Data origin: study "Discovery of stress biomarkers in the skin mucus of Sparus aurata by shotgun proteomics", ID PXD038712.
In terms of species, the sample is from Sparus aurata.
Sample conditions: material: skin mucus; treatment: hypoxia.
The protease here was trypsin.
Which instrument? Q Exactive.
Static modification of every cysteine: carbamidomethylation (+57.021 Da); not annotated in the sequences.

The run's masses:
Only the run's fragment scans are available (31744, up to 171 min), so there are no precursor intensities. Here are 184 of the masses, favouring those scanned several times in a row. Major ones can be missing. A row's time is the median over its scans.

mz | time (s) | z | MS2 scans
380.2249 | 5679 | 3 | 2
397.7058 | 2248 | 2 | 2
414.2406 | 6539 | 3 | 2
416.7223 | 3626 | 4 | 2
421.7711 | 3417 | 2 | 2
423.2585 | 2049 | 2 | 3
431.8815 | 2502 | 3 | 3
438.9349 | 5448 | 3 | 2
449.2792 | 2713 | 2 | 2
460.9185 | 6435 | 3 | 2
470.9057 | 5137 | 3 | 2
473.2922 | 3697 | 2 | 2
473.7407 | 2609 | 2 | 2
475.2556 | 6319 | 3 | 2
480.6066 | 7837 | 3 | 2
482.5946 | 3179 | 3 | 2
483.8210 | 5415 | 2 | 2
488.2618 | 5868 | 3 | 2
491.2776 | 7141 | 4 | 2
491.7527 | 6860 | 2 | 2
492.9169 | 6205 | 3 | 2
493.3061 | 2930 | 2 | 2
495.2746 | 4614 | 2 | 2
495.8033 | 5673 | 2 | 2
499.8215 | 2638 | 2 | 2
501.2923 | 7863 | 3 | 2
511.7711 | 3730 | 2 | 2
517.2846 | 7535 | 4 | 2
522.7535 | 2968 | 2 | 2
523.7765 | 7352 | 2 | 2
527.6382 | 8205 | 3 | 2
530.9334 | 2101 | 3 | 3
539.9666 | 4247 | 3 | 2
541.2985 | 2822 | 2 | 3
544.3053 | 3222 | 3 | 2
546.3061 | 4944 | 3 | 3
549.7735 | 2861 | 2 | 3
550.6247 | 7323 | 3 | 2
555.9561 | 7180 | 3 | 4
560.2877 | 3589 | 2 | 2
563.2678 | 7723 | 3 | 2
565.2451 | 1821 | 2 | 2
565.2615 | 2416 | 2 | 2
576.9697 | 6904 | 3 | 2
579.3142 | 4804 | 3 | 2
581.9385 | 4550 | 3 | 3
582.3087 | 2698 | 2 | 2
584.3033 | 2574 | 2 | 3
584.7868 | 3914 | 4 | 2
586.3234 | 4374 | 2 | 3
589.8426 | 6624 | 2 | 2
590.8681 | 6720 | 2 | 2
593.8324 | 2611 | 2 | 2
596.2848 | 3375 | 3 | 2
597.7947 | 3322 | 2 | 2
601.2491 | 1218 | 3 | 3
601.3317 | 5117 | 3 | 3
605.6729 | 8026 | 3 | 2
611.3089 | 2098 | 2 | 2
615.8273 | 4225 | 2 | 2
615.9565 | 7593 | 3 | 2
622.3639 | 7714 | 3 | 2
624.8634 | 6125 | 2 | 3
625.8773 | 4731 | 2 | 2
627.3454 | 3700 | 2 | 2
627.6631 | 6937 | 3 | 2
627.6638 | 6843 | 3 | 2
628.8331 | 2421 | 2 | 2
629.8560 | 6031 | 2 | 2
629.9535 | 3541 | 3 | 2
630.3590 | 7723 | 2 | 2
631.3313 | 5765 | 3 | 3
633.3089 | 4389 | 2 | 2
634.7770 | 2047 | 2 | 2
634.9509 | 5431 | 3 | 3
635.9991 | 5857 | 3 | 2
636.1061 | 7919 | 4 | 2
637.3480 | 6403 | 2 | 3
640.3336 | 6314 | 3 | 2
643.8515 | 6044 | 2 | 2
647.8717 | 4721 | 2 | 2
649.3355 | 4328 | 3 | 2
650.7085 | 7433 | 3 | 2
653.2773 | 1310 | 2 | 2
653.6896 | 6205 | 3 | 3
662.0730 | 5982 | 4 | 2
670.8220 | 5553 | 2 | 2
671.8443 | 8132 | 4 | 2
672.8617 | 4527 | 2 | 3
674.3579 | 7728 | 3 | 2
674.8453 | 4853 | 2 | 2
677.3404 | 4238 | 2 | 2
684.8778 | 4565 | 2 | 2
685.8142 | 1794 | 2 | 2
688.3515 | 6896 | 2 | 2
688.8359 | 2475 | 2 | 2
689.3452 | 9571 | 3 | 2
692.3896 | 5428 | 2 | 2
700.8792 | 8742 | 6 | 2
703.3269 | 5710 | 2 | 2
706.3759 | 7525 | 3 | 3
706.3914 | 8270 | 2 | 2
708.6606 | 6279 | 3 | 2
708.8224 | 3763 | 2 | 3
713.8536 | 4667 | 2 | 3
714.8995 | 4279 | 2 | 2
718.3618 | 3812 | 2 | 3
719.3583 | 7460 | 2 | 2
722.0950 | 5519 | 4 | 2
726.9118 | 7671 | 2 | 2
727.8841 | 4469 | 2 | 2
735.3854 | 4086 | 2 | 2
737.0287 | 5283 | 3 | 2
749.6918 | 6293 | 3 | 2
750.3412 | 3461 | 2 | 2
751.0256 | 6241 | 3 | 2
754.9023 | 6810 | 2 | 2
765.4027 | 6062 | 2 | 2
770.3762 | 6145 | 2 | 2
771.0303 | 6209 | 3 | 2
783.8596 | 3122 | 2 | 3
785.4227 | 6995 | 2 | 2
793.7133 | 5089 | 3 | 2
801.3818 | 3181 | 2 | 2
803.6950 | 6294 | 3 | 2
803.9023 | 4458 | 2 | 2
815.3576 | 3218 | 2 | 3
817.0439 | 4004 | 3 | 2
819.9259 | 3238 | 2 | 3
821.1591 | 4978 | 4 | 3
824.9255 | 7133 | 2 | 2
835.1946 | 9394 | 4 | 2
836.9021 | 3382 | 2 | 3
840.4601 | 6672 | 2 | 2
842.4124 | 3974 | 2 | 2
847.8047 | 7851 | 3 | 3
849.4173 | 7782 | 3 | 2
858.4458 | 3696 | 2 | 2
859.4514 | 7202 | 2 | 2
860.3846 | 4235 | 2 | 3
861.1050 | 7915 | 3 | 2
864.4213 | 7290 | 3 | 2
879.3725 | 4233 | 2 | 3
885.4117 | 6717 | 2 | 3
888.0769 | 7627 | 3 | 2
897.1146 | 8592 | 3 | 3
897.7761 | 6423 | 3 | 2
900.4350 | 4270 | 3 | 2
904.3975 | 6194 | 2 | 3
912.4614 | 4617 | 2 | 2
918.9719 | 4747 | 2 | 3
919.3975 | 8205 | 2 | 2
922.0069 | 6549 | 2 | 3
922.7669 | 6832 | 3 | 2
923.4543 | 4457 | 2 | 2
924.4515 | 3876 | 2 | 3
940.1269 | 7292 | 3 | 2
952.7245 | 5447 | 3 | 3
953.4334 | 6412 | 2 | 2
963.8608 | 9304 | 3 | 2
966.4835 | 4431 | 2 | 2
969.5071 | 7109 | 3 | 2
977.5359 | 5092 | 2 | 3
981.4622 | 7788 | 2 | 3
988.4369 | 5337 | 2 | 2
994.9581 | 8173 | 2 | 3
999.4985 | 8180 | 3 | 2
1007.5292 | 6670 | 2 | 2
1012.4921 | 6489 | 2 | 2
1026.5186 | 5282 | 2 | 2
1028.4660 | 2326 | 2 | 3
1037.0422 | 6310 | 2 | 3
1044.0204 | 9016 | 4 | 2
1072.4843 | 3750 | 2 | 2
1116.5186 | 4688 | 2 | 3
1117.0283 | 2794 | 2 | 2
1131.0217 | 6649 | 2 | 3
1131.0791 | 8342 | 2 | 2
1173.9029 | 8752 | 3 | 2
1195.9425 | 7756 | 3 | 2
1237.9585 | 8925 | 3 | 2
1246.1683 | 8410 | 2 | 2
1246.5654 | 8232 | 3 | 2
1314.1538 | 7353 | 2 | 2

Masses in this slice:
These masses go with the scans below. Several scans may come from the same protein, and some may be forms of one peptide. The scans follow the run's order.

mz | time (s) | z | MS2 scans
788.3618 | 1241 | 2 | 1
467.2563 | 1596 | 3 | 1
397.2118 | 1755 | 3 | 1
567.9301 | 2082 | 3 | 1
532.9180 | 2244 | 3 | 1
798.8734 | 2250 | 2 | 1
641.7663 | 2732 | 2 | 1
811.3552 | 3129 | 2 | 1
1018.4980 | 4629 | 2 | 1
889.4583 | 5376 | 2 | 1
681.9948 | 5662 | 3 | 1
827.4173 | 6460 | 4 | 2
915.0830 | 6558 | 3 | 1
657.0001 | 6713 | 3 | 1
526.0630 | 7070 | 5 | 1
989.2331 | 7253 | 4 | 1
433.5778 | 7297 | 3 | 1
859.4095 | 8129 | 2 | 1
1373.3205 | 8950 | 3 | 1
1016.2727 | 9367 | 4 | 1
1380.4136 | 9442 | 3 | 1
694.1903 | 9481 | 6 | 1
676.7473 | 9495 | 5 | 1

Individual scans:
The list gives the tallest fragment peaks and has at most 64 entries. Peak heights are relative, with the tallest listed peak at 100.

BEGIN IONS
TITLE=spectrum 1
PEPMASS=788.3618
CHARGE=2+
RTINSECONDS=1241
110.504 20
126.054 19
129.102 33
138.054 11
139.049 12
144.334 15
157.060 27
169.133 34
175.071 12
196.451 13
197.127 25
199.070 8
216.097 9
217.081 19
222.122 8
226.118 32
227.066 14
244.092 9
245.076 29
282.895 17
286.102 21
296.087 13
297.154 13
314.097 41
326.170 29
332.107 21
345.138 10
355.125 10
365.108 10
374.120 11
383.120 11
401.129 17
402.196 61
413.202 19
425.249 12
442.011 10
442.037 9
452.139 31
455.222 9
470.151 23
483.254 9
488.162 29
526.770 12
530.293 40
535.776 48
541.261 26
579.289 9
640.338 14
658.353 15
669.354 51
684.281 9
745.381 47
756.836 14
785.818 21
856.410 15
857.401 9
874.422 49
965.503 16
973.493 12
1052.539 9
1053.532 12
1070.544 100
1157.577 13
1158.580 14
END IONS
First choice: EDSSSPVESQKPQAS (confidence 98%)
Source protein: REST corepressor 1 (RCOR1, A0A671YNV4)
Peak labels:
157.060  int SS-H2O
169.133  int PV-CO
175.071  int SS
197.127  int PV
216.097  int SQ
217.081  a2
226.118  int PQ
227.066  b2-H2O
245.076  b2
297.154  int PQA
314.097  b3-H2O
326.170  int PVE
332.107  b3
345.138  int ESQ
401.129  b4-H2O
402.196  y4
413.202  int SPVE
425.249  int KPQA
488.162  b5-H2O
526.770  y10-H2O^2+
530.293  y5
535.776  y10^2+
541.261  int PVESQ
579.289  y11^2+
640.338  y6-H2O
658.353  y6
669.354  int PVESQK
684.281  b7-H2O
745.381  y7
856.410  y8-H2O
857.401  y8-NH3
874.422  y8
973.493  y9
1052.539  y10-H2O
1070.544  y10
1157.577  y11
1158.580  y11 iso1

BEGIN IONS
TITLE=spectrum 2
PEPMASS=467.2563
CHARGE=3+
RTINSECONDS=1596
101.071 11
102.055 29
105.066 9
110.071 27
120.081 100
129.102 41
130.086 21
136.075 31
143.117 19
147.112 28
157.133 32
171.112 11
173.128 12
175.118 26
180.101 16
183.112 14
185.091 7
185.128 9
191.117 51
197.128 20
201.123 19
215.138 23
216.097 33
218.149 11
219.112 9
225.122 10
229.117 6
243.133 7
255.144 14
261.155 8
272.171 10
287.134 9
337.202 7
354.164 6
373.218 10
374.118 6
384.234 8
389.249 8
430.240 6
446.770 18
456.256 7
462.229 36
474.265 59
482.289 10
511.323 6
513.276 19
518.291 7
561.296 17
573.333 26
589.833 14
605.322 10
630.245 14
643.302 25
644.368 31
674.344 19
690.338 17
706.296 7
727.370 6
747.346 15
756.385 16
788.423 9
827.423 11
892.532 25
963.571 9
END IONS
First choice: KAEQEGIAVTTPR (confidence 99%)
Source protein: Coiled-coil domain containing 9 (CCDC9, A0A671WIB6)
Peak labels:
101.071  Q immonium
102.055  E immonium
175.118  y1
183.112  b2-NH3
255.144  y2-NH3
272.171  y2
373.218  y3
456.256  y4-H2O
474.265  y4
573.333  y5
643.302  b6
644.368  y6
756.385  b7
827.423  b8

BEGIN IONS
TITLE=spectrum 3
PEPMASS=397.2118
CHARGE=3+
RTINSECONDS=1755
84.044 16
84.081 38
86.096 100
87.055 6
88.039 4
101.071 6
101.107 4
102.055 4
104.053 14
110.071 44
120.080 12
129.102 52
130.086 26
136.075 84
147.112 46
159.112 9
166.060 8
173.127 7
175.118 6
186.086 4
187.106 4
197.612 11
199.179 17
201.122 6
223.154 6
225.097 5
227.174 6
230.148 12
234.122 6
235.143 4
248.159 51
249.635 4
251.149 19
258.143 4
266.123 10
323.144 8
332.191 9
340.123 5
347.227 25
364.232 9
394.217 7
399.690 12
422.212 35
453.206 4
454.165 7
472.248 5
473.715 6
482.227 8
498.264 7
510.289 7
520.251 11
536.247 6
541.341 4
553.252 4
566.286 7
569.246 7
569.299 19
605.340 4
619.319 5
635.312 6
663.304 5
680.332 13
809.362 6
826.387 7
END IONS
First choice: LLHSDNYVTK (confidence 99%)
Source protein: Calcium binding protein 39, like 1 (cab39l1, A0A671X367)
Peak labels:
84.081  K-NH3 immonium
86.096  L/I immonium
87.055  N immonium
88.039  D immonium
101.107  K immonium
110.071  H immonium
129.102  y1-H2O
130.086  y1-NH3
136.075  Y immonium
147.112  y1
173.127  int VT-CO
199.179  a2
201.122  int VT
223.154  int LH-CO
225.097  int HS
227.174  b2
230.148  y2-H2O
248.159  y2
251.149  int LH
340.123  int HSD
347.227  y3
364.232  b3
453.206  int LHSD
454.165  int HSDN
473.715  y8-NH3^2+
482.227  y8^2+
510.289  y4
566.286  b5
663.304  b6-NH3
680.332  b6
809.362  y7-NH3
826.387  y7

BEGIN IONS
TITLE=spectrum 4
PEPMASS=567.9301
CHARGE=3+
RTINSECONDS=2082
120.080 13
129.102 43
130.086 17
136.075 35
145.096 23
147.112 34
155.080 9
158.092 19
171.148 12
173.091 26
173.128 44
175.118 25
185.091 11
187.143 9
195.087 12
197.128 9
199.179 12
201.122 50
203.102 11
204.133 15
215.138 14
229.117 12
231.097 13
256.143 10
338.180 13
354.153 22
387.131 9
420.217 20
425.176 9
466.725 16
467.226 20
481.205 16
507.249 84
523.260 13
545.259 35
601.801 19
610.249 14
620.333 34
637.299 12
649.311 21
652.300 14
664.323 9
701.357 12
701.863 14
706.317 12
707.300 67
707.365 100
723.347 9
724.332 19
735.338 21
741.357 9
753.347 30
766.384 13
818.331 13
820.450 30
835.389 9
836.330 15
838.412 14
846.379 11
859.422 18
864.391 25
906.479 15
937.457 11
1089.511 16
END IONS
First choice: ADHTLNTLEPECSSK (confidence 99%)
Source protein: BRO1 domain-containing protein BROX (BROX, A0A671XG44)
Peak labels:
129.102  y1-H2O
130.086  y1-NH3
147.112  y1
354.153  y6^2+
387.131  int PEC
425.176  b4
481.205  y4
610.249  y5
652.300  b6
707.300  y6
735.338  b7-H2O
753.347  b7
818.331  y7-H2O

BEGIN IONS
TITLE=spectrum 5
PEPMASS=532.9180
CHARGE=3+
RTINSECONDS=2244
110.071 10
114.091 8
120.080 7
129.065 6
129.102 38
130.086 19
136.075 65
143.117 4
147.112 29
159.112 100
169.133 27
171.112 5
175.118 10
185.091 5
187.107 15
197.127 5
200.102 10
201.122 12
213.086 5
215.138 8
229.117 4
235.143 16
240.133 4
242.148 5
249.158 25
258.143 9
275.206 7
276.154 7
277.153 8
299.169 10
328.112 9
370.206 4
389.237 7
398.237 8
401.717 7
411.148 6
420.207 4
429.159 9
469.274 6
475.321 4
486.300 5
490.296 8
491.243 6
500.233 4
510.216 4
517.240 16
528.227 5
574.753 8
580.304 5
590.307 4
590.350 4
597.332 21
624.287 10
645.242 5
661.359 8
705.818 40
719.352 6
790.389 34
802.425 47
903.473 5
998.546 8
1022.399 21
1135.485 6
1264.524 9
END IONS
First choice: SVYVDERDEDLEK (confidence 99%)
Source protein: Zinc finger CCCH domain-containing protein 15 (ZC3H15, A0A671VK79)
Peak labels:
129.102  y1-H2O
130.086  y1-NH3
136.075  Y immonium
147.112  y1
159.112  a2
187.107  b2
258.143  y2-H2O
276.154  y2
389.237  y3
517.240  y8^2+
574.753  y9^2+
624.287  y10^2+
705.818  y11^2+

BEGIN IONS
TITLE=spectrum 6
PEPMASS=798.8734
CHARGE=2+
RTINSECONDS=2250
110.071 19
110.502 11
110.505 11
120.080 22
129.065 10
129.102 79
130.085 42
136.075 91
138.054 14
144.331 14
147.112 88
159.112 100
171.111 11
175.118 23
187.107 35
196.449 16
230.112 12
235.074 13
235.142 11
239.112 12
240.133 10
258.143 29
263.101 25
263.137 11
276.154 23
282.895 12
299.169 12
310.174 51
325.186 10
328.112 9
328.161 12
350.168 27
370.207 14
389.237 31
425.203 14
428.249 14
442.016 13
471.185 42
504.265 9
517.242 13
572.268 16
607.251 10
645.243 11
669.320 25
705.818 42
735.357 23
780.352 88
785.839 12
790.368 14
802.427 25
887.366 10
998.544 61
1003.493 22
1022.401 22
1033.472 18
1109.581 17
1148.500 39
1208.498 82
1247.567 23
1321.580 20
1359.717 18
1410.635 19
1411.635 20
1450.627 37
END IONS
The same neutral mass as scan 5, at another charge and at about the same time. Recurring here: scan 5's b2, y1, y2, y3, y8^2+ and y11^2+.
First choice: SVYVDERDEDLEK (confidence 99%)
Source protein: Zinc finger CCCH domain-containing protein 15 (ZC3H15, A0A671VK79)
Peak labels:
129.102  y1-H2O
130.085  y1-NH3
136.075  Y immonium
147.112  y1
159.112  a2
187.107  b2
235.142  int VY-CO
258.143  y2-H2O
263.137  int VY
276.154  y2
350.168  b3
389.237  y3
425.203  b7^2+
504.265  y4
517.242  y8^2+
705.818  y11^2+
1033.472  y8
1148.500  y9
1208.498  b10
1247.567  y10
1321.580  b11
1410.635  y11
1411.635  y11 iso1
1450.627  b12

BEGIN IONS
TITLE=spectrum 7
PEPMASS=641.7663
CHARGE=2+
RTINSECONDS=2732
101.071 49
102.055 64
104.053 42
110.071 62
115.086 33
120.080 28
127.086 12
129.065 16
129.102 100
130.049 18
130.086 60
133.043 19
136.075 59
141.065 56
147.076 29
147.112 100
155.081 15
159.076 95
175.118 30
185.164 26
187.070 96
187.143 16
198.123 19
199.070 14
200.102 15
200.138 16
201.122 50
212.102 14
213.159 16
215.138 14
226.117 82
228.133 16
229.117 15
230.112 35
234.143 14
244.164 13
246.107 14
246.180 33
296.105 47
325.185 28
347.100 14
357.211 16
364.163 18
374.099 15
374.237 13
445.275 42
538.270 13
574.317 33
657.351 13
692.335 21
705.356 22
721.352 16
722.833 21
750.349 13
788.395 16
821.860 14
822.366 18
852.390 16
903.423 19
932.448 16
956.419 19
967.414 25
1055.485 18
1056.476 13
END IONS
First choice: GEEDM[Oxidation]MEAQVK (confidence 60%); or GEEDMM[Oxidation]EAQVK (confidence 40%)
These differ only in where the modification sits.
Source protein: T-complex protein 1 subunit theta (CCT8, A0A671WRU4)
Peak labels (top candidate):
101.071  Q immonium
102.055  E immonium
104.053  M immonium
129.102  y1-H2O
130.086  y1-NH3
147.112  y1
159.076  a2
187.070  b2
246.180  y2
357.211  y3-NH3
374.237  y3
445.275  y4
574.317  y5
705.356  y6
788.395  y7-CH4SO
852.390  y7
903.423  y8-CH4SO
967.414  y8

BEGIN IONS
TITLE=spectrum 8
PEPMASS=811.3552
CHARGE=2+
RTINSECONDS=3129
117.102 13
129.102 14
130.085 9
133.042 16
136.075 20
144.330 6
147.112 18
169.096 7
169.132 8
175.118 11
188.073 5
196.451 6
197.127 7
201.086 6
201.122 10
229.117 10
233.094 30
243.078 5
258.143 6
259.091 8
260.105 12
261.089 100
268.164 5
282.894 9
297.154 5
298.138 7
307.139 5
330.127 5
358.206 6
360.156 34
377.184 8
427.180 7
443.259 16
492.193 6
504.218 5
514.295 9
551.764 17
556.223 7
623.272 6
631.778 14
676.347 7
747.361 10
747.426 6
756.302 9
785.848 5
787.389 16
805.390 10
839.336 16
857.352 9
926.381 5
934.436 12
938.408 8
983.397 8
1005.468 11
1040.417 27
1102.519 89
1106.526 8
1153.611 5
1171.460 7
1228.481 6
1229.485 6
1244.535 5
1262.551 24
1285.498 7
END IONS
First choice: MEVCPAEEEEATVK (confidence 99%)
Source protein: REST corepressor 1 (RCOR1, A0A671YNV4)
Peak labels:
129.102  y1-H2O
130.085  y1-NH3
133.042  C(cam) immonium
147.112  y1
169.096  int PA
201.086  int AE
201.122  int TV
229.117  int EV
233.094  a2
243.078  b2-H2O
259.091  int EE
260.105  int VC
261.089  b2
298.138  int PAE
330.127  int AEE
360.156  b3
427.180  int PAEE
551.764  y10^2+
556.223  int PAEEE
631.778  y11^2+
676.347  y6
805.390  y7
934.436  y8
1005.468  y9
1102.519  y10
1244.535  y11-H2O
1262.551  y11

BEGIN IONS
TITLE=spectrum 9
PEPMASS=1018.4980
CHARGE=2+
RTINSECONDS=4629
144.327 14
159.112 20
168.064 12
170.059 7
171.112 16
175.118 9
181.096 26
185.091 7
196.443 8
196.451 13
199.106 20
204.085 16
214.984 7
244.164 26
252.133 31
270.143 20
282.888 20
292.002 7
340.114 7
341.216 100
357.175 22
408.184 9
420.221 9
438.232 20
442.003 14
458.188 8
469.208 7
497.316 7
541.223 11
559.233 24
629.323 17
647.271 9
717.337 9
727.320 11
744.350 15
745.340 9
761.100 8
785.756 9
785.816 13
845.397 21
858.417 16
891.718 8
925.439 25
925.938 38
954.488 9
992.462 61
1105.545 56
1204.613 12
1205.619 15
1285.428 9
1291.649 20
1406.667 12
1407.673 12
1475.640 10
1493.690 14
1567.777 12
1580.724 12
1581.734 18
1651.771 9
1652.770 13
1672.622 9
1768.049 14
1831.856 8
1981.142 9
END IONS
First choice: SVPTASSDSVIFTDSSNPPK (confidence 99%)
Source protein: non-specific serine/threonine protein kinase (A0A671VHS5)
Peak labels:
159.112  a2
171.112  int PT-CO
181.096  int PT-H2O
199.106  int PT
244.164  y2
252.133  int PTA-H2O
270.143  int PTA
341.216  y3
357.175  int PTAS
438.232  b5-H2O
559.233  int PTASSD
629.323  y6
717.337  a8
727.320  b8-H2O
744.350  y7
745.340  b8
845.397  y8
925.439  y18^2+
925.938  y18^2+ iso1
992.462  y9
1105.545  y10
1204.613  y11
1205.619  y11 iso1
1291.649  y12
1406.667  y13
1407.673  b14
1493.690  y14
1580.724  y15
1581.734  b16
1651.771  y16
1652.770  y16 iso1
1831.856  y18-H2O

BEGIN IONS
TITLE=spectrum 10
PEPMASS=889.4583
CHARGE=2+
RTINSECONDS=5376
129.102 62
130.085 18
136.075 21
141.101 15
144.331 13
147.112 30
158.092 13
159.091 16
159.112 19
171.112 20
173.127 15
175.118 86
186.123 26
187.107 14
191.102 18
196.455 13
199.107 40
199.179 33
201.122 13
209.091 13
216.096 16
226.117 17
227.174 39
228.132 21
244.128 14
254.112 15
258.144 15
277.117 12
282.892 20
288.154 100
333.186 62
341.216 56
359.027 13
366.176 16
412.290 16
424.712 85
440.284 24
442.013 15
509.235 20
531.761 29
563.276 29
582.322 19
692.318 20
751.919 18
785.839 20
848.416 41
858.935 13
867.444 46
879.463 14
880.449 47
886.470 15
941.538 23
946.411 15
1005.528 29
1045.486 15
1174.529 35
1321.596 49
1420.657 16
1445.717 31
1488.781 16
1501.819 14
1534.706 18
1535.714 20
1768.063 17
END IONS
First choice: ILNVFEVDRETEGTR (confidence 99%)
Source protein: Poly [ADP-ribose] polymerase (PARP3, A0A671UE98)
Peak labels:
158.092  y1-NH3
175.118  y1
199.179  a2
227.174  b2
228.132  int LN
277.117  int FE
333.186  y3
341.216  b3
412.290  a4
424.712  y7^2+
440.284  b4
531.761  y9^2+
563.276  y5
692.318  y6
848.416  y7
880.449  precursor-H2O^2+
946.411  y8-NH3
1045.486  y9-NH3
1174.529  y10-NH3
1321.596  y11-NH3
1420.657  y12-NH3
1445.717  b12
1534.706  y13-NH3
1535.714  y13-NH3 iso1

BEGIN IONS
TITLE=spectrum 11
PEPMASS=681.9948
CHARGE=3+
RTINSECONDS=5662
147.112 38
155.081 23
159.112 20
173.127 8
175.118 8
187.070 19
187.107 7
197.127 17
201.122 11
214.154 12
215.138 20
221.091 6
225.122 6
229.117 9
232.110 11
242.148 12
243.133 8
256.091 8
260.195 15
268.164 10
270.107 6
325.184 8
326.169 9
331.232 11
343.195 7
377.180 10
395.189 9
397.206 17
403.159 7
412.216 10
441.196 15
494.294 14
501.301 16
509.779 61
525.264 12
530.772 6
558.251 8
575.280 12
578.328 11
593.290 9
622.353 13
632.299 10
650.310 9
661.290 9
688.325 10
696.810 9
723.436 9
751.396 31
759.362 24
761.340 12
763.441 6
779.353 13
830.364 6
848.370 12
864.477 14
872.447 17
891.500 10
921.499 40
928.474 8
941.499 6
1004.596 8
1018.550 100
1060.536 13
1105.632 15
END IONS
First choice: QLTSYGESCPGLEQYAIK (confidence 99%)
Source protein: T-complex protein 1 subunit theta (CCT8, A0A671WRU4)
Peak labels:
147.112  y1
155.081  int PG
187.070  int GE
197.127  int LT-H2O
214.154  a2
215.138  int LT
221.091  int YG
225.122  b2-NH3
242.148  b2
243.133  int LE
260.195  y2
268.164  int PGL
325.184  b3-H2O
326.169  b3-NH3
331.232  y3
343.195  b3
397.206  int PGLE
412.216  b4-H2O
494.294  y4
509.779  y9^2+
525.264  int PGLEQ
575.280  b5-H2O
593.290  b5
622.353  y5
632.299  b6-H2O
650.310  b6
688.325  int PGLEQY
751.396  y6
761.340  b7-H2O
779.353  b7
848.370  b8-H2O
864.477  y7
921.499  y8
1018.550  y9

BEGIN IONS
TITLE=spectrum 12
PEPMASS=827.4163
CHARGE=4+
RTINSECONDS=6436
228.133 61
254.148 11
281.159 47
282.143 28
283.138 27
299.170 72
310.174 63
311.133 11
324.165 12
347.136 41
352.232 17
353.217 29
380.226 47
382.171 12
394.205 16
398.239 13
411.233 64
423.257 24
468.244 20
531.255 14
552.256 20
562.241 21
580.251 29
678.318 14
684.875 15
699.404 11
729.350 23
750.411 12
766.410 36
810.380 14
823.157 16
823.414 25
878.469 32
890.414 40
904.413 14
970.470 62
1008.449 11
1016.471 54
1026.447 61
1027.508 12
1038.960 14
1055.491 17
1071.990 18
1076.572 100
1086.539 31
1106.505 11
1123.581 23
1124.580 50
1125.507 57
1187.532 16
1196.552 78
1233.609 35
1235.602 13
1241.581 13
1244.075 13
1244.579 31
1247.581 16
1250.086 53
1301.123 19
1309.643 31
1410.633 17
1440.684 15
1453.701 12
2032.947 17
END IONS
First choice: QVAVPQGKPIEQPQFSDSHFGNSEYLIYK (confidence 90%)
Source protein: Poly [ADP-ribose] polymerase (PARP3, A0A671UE98)
Peak labels:
228.133  b2
281.159  b3-H2O
282.143  b3-NH3
283.138  int PQG
299.170  b3
310.174  y2
380.226  b4-H2O
398.239  b4
411.233  int PQGK
423.257  y3
468.244  int PIEQ
699.404  y5
729.350  y12^2+
823.157  precursor-NH3^4+
823.414  precursor-NH3^4+ iso1
970.470  y25^3+
1016.471  y17^2+
1071.990  y18-NH3^2+
1086.539  y9
1233.609  y10
1241.581  y21-NH3^2+
1250.086  y21^2+
1440.684  y12-NH3
Apparently also in the isolation window: TNMLAVDTMEQFQK, 2+, precursor 828.39. Ions: b3 347.136, b5 531.255, y6 810.380, y8 1026.447, y10 1196.552, y11 1309.643

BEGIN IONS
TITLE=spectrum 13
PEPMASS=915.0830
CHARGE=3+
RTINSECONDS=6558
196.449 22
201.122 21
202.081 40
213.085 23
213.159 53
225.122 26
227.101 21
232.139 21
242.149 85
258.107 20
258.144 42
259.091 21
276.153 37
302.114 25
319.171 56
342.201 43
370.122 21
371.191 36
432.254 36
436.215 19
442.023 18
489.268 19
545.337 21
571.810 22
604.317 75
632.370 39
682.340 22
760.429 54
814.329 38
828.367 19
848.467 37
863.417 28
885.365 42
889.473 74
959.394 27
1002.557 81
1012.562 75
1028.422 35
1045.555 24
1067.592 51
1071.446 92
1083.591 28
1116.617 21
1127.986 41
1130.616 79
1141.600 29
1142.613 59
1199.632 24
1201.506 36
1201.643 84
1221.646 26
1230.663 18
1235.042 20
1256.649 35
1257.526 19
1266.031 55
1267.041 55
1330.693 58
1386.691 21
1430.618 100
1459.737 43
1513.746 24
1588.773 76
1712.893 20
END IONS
First choice: LVEFLSHFQTDRAEDEQFCDEK (confidence 90%)
Source protein: Calcium binding protein 39, like 1 (cab39l1, A0A671X367)
Peak labels:
213.159  b2
258.144  y2-H2O
276.153  y2
342.201  b3
489.268  b4
959.394  y15^2+
1071.446  y17^2+
1127.986  y18^2+
1201.506  y19^2+
1257.526  y20-NH3^2+
1266.031  y20^2+

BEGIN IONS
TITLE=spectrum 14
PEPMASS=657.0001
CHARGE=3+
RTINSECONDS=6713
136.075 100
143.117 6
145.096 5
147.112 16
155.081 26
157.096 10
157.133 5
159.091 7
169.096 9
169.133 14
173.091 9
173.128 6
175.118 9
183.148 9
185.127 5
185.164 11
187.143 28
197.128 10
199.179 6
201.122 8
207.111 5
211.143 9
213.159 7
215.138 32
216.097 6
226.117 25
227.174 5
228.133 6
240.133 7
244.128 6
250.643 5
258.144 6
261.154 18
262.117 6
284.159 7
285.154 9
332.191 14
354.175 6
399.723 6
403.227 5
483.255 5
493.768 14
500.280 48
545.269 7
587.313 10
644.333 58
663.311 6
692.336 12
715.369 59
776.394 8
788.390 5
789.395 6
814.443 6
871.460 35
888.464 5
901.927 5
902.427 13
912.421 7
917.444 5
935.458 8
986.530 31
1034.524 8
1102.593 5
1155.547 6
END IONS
First choice: ATAPVSFNFYGVAGSPAANK (confidence 99%)
Source protein: BRO1 domain-containing protein BROX (BROX, A0A671XG44)
Peak labels:
136.075  Y immonium
145.096  a2
147.112  y1
155.081  b2-H2O
157.096  int GV
169.096  int AP
169.133  int PV-CO
173.091  b2
197.128  int PV
216.097  int AGS
226.117  b3-H2O
228.133  int GVA
240.133  int PAA
244.128  b3
250.643  y5^2+
261.154  y2
262.117  int FN
284.159  int PVS
285.154  y6-H2O^2+
332.191  y3
354.175  int PAAN
403.227  y4
483.255  y5-NH3
500.280  y5
545.269  int PVSFN
587.313  y6
644.333  y7
692.336  int PVSFNF
715.369  y8
788.390  b8
814.443  y9
871.460  y10
917.444  b9-H2O
935.458  b9
1034.524  y11
1155.547  b11

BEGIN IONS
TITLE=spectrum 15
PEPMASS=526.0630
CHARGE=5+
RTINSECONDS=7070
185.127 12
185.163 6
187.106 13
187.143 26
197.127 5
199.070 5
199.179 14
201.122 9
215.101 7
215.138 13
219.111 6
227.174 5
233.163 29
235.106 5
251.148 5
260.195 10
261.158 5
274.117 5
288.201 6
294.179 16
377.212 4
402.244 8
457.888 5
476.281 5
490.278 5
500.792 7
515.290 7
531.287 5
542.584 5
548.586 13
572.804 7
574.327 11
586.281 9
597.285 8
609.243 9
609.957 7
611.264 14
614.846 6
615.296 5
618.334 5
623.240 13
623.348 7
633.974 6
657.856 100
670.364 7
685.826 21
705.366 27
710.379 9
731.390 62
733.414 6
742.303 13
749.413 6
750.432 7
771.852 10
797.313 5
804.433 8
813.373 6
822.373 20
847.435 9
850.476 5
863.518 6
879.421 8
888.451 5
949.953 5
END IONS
First choice: TIDVDALAAITGDHRDDHSFVTTR (confidence 99%)
Source protein: UBC core domain-containing protein (LOC115589783, A0A671TNC2)
Peak labels:
187.143  a2
197.127  b2-H2O
215.138  b2
377.212  y3
476.281  y4
548.586  y14^3+
586.281  y15^3+
597.285  b6-H2O
609.957  y16^3+
615.296  b6
623.348  y5
685.826  y11^2+
710.379  y6
771.852  y13^2+
813.373  y14-H2O^2+
822.373  y14^2+
847.435  y7
949.953  y17^2+

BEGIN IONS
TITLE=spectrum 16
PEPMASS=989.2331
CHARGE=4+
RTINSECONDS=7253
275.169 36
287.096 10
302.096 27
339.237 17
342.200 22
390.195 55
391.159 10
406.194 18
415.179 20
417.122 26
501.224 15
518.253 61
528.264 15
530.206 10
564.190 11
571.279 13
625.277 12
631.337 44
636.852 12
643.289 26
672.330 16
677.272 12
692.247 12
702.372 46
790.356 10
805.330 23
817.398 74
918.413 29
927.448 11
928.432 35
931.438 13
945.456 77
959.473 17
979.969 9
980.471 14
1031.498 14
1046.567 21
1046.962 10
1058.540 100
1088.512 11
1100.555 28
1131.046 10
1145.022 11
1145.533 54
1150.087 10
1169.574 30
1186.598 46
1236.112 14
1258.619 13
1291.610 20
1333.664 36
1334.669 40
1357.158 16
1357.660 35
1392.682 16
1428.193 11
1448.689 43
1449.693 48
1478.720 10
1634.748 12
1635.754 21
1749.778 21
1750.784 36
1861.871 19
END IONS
First choice: no reliable match

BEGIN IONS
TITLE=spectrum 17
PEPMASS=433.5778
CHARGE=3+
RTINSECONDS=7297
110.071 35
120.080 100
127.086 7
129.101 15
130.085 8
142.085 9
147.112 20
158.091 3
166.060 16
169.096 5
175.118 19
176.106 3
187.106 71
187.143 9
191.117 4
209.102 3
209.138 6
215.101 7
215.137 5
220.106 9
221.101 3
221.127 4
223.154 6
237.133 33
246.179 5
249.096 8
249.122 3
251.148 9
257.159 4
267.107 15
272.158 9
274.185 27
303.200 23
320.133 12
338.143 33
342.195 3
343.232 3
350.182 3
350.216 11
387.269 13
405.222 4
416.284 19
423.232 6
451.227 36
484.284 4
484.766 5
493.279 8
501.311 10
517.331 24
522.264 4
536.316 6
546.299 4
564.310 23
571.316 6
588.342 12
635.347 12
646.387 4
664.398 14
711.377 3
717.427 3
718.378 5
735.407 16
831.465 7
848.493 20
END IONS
First choice: DVVHLFSNIVR (confidence 99%)
Source protein: Calcium binding protein 39, like 1 (cab39l1, A0A671X367)
Peak labels:
110.071  H immonium
120.080  F immonium
158.091  y1-NH3
175.118  y1
187.106  a2
209.138  int VH-CO
215.101  b2
223.154  int HL-CO
237.133  int VH
251.148  int HL
257.159  y2-NH3
274.185  y2
350.216  int VHL
387.269  y3
423.232  a4
451.227  b4
484.284  y4-NH3
484.766  y8-NH3^2+
493.279  y8^2+
501.311  y4
536.316  a5
546.299  b5-H2O
564.310  b5
571.316  y5-NH3
588.342  y5
711.377  b6
718.378  y6-NH3
735.407  y6
831.465  y7-NH3
848.493  y7
Apparently also in the isolation window: EHALLAFTLGVK, 3+, precursor 433.59. Ions: y1 147.112, y2 246.179, b2 267.107, y3 303.200, b3 338.143, y4 416.284, y5 517.331, b6 635.347, y6 664.398

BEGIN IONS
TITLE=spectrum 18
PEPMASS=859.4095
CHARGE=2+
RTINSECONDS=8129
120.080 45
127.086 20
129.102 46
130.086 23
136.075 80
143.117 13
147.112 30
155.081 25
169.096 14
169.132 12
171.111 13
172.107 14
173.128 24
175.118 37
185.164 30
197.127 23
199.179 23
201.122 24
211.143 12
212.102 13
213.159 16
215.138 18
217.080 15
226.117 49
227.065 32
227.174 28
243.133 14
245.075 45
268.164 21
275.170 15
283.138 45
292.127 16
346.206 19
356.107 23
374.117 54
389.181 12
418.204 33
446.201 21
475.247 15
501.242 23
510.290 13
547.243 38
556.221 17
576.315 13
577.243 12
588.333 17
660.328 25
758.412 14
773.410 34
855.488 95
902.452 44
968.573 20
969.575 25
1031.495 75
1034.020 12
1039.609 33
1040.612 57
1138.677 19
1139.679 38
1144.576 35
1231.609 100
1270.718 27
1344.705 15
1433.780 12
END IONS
First choice: EDEISLEELIENER (confidence 99%)
Source protein: Zinc finger CCCH domain-containing protein 15 (ZC3H15, A0A671VK79)
Peak labels:
175.118  y1
217.080  a2
227.065  b2-H2O
245.075  b2
356.107  b3-H2O
374.117  b3
418.204  y3
547.243  y4
556.221  b5-H2O
660.328  y5
773.410  y6
902.452  y7
1031.495  y8
1144.576  y9
1231.609  y10

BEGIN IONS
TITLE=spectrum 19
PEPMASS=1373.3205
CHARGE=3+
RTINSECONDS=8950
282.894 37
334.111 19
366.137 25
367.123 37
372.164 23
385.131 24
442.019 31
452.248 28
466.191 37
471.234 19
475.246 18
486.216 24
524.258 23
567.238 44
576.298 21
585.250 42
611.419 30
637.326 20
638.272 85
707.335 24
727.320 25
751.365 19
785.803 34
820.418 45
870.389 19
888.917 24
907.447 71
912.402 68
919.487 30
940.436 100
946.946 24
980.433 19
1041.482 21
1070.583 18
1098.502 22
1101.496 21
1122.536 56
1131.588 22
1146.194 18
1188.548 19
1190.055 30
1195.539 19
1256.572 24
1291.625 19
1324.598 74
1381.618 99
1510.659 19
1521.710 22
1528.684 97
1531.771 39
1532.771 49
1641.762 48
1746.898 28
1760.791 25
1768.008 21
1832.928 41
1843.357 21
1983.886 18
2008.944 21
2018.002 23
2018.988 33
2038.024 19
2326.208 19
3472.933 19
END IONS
First choice: LQEDPPAGVSGAPSENNIMVWNAVIFGPEGTPFEDGTFK (confidence 90%)
Source protein: E2 ubiquitin-conjugating enzyme (UBE2A, A0A671X7L5)
Peak labels:
372.164  int WNA
452.248  y4
471.234  int VWNA
486.216  b4
751.365  b7
907.447  b9
940.436  y8
1041.482  y9
1098.502  y10
1122.536  b12
1324.598  y12
1381.618  y13
1528.684  y14
1641.762  y15

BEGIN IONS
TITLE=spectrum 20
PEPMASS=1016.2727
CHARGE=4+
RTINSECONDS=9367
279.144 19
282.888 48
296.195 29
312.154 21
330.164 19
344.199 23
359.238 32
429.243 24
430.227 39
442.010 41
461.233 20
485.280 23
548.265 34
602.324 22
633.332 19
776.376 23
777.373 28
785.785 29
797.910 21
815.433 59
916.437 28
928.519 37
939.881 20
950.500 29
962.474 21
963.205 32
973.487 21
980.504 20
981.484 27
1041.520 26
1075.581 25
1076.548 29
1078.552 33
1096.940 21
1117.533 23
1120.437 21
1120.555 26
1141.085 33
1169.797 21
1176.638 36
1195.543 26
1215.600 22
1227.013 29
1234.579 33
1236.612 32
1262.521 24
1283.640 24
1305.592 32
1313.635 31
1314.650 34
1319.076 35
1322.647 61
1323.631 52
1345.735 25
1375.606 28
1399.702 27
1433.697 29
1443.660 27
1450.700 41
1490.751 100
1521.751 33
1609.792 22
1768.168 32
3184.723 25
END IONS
First choice: MVLTVEPGIYFINHLLDQALANSAQSCFIDNQVLAR with an M+1 precursor (confidence 30%); or MVLTVEPGIYFIN[Deamidated]HLLDQALANSAQSCFIDNQVLAR (confidence 20%)
The 1 Da shift has two readings: isotope or deamidation.
Source protein: Xaa-Pro dipeptidase (PEPD, A0A671XC45), if the peptide is right
Peak labels (top candidate):
312.154  int TVE-H2O
330.164  int TVE
344.199  b3
359.238  y3
815.433  y7
928.519  y8
1075.581  y9
1215.600  y22-NH3^2+
1283.640  y23-H2O^2+
1322.647  y11
1450.700  y12
1521.751  y13

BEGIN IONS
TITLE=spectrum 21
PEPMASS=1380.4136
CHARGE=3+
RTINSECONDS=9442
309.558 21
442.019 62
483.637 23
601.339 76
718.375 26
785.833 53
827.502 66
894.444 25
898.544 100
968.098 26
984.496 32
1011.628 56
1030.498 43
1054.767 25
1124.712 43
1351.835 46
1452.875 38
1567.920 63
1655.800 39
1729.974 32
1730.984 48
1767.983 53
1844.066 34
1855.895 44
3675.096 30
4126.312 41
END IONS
First choice: EILSGTGDKEPQTEAVAQLAQELYN[Deamidated]TNLLIALIANLQR (confidence 85%); or EILSGTGDKEPQTEAVAQLAQELYNTNLLIALIANLQR with an M+1 precursor (confidence 5%)
The 1 Da shift has two readings: isotope or deamidation.
Source protein: Calcium binding protein 39, like 1 (cab39l1, A0A671X367)
Peak labels (top candidate):
601.339  y5
827.502  y7
898.544  y8
984.496  b19^2+
1011.628  y9
1030.498  b10
1124.712  y10
1351.835  y12
1452.875  y13
1567.920  y14
1655.800  b16
1730.984  y15
1844.066  y16

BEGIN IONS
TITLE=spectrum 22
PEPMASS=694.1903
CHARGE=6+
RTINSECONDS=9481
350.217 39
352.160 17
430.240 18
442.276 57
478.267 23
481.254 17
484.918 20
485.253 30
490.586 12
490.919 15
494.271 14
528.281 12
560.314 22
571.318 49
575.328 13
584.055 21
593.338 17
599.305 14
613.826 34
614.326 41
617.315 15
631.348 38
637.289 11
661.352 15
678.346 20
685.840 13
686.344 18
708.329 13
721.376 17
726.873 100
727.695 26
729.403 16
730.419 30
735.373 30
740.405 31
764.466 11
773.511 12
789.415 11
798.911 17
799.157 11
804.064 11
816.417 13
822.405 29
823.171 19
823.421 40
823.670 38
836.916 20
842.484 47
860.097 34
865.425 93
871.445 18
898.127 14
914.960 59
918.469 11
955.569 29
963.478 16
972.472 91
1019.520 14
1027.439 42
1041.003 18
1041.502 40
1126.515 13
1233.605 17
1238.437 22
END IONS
First choice: VHLGSVFMPHGLGHLLGIDVHDVGGYPEGVDRIDEPGLR (confidence 99%)
Source protein: Xaa-Pro dipeptidase (PEPD, A0A671XC45)
Peak labels:
350.217  b3
352.160  int DVH
442.276  y4
478.267  y8^2+
484.918  y13^3+
485.253  y13^3+ iso1
490.586  b14^3+
490.919  b14^3+ iso1
494.271  b5
528.281  b15^3+
571.318  y5
575.328  b6-H2O
593.338  b6
599.305  int PHGLGH
613.826  y11^2+
614.326  y11^2+ iso1
678.346  y12^2+
686.344  y6
726.873  y13^2+
735.373  b14^2+
740.405  b7
822.405  y23^3+
836.916  y15^2+
860.097  y24^3+
865.425  y16^2+
871.445  b8
914.960  y17^2+
972.472  y18^2+
1041.003  y19^2+
1041.502  y19^2+ iso1

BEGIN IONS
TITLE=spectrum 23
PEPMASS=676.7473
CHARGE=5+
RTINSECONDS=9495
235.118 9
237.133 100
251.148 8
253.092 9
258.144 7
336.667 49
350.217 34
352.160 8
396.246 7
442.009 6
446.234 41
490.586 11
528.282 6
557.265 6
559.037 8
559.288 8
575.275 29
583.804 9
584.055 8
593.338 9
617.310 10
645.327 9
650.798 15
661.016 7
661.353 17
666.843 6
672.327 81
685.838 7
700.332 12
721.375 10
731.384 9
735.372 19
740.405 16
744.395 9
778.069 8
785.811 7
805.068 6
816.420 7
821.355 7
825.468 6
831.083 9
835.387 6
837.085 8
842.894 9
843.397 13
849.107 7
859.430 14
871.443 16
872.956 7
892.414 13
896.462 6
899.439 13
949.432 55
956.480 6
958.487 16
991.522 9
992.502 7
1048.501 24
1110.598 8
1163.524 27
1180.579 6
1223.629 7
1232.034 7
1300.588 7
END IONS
Compared with scan 22, the neutral mass is about 780.40 Da lighter. Shared peaks include scan 22's b3, b6, b7, b8, b14^2+, b14^3+ and b15^3+. Shifted by that mass, divided by the ion's charge: scan 22's y13^2+ to 336.667 (y6^2+ here), y19^2+ to 650.798 (y12^2+ here).
First choice: VHLGSVFMPHGLGHLLGIDVHDVGGYPEGVDR (confidence 99%)
Source protein: Xaa-Pro dipeptidase (PEPD, A0A671XC45)
Peak labels:
235.118  int PH
237.133  b2
251.148  int HL
253.092  int HD
258.144  int LGS
336.667  y6^2+
350.217  b3
352.160  int DVH
446.234  y4
490.586  b14^3+
528.282  b15^3+
557.265  y5-H2O
575.275  y5
593.338  b6
650.798  y12^2+
661.016  b19^3+
661.353  b19^3+ iso1
666.843  b13^2+
672.327  y6
700.332  y13^2+
735.372  b14^2+
740.405  b7
778.069  b22^3+
835.387  y7
837.085  y24^3+
842.894  y16^2+
843.397  y16^2+ iso1
849.107  b25^3+
871.443  b8
892.414  y8
899.439  y17^2+
949.432  y9
1048.501  y10
1163.524  y11
1300.588  y12

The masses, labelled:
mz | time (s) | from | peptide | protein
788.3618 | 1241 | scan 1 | EDSSSPVESQKPQAS | RCOR1
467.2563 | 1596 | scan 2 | KAEQEGIAVTTPR | CCDC9
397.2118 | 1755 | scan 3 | LLHSDNYVTK | cab39l1
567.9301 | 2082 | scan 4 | ADHTLNTLEPECSSK | BROX
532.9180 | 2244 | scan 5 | SVYVDERDEDLEK | ZC3H15
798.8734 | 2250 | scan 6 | SVYVDERDEDLEK | ZC3H15
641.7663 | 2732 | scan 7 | GEEDM[Oxidation]MEAQVK (site uncertain) | CCT8
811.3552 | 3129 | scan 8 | MEVCPAEEEEATVK | RCOR1
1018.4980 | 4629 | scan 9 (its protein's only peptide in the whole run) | SVPTASSDSVIFTDSSNPPK | non-specific serine/threonine protein kinase (A0A671VHS5) (rests on one peptide)
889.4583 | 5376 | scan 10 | ILNVFEVDRETEGTR | PARP3
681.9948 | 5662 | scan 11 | QLTSYGESCPGLEQYAIK | CCT8
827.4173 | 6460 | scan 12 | QVAVPQGKPIEQPQFSDSHFGNSEYLIYK | PARP3
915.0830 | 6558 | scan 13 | LVEFLSHFQTDRAEDEQFCDEK | cab39l1
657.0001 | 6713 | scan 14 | ATAPVSFNFYGVAGSPAANK | BROX
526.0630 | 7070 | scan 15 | TIDVDALAAITGDHRDDHSFVTTR | UBC core domain-containing protein (A0A671TNC2)
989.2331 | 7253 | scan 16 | unassigned | -
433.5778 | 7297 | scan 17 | DVVHLFSNIVR | cab39l1
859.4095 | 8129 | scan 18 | EDEISLEELIENER | ZC3H15
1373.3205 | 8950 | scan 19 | LQEDPPAGVSGAPSENNIMVWNAVIFGPEGTPFEDGTFK | UBE2A
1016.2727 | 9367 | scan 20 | MVLTVEPGIYFINHLLDQALANSAQSCFIDNQVLAR with an M+1 precursor (only a guess) | PEPD, if the peptide is right
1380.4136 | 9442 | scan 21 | EILSGTGDKEPQTEAVAQLAQELYN[Deamidated]TNLLIALIANLQR | cab39l1
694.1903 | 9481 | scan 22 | VHLGSVFMPHGLGHLLGIDVHDVGGYPEGVDRIDEPGLR | PEPD
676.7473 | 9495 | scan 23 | VHLGSVFMPHGLGHLLGIDVHDVGGYPEGVDR | PEPD

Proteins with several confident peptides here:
- Scans 1 and 8: 2 peptides of REST corepressor 1 (RCOR1, A0A671YNV4). These scans cover residues 456-469 and 473-487 of its 487 residues.
- Scans 3, 13, 17 and 21: 4 peptides of Calcium binding protein 39, like 1 (cab39l1, A0A671X367). These scans cover residues 52-89, 97-107, 217-226 and 302-323 of its 342 residues.
- Scans 4 and 14: 2 peptides of BRO1 domain-containing protein BROX (BROX, A0A671XG44). These scans cover residues 12-31 and 224-238 of its 411 residues.
- Scans 5, 6 and 18: 2 peptides of Zinc finger CCCH domain-containing protein 15 (ZC3H15, A0A671VK79). These scans cover residues 132-144 and 224-237 of its 438 residues.
- Scans 7 and 11: 2 peptides of T-complex protein 1 subunit theta (CCT8, A0A671WRU4). These scans cover residues 271-281 and 422-439 of its 557 residues.
- Scans 10 and 12: 2 peptides of Poly [ADP-ribose] polymerase (PARP3, A0A671UE98). These scans cover residues 370-384 and 502-530 of its 545 residues.
- Scans 22 and 23: 2 peptides of Xaa-Pro dipeptidase (PEPD, A0A671XC45). These scans cover residues 357-395 of its 494 residues. Scan 20 may belong here too.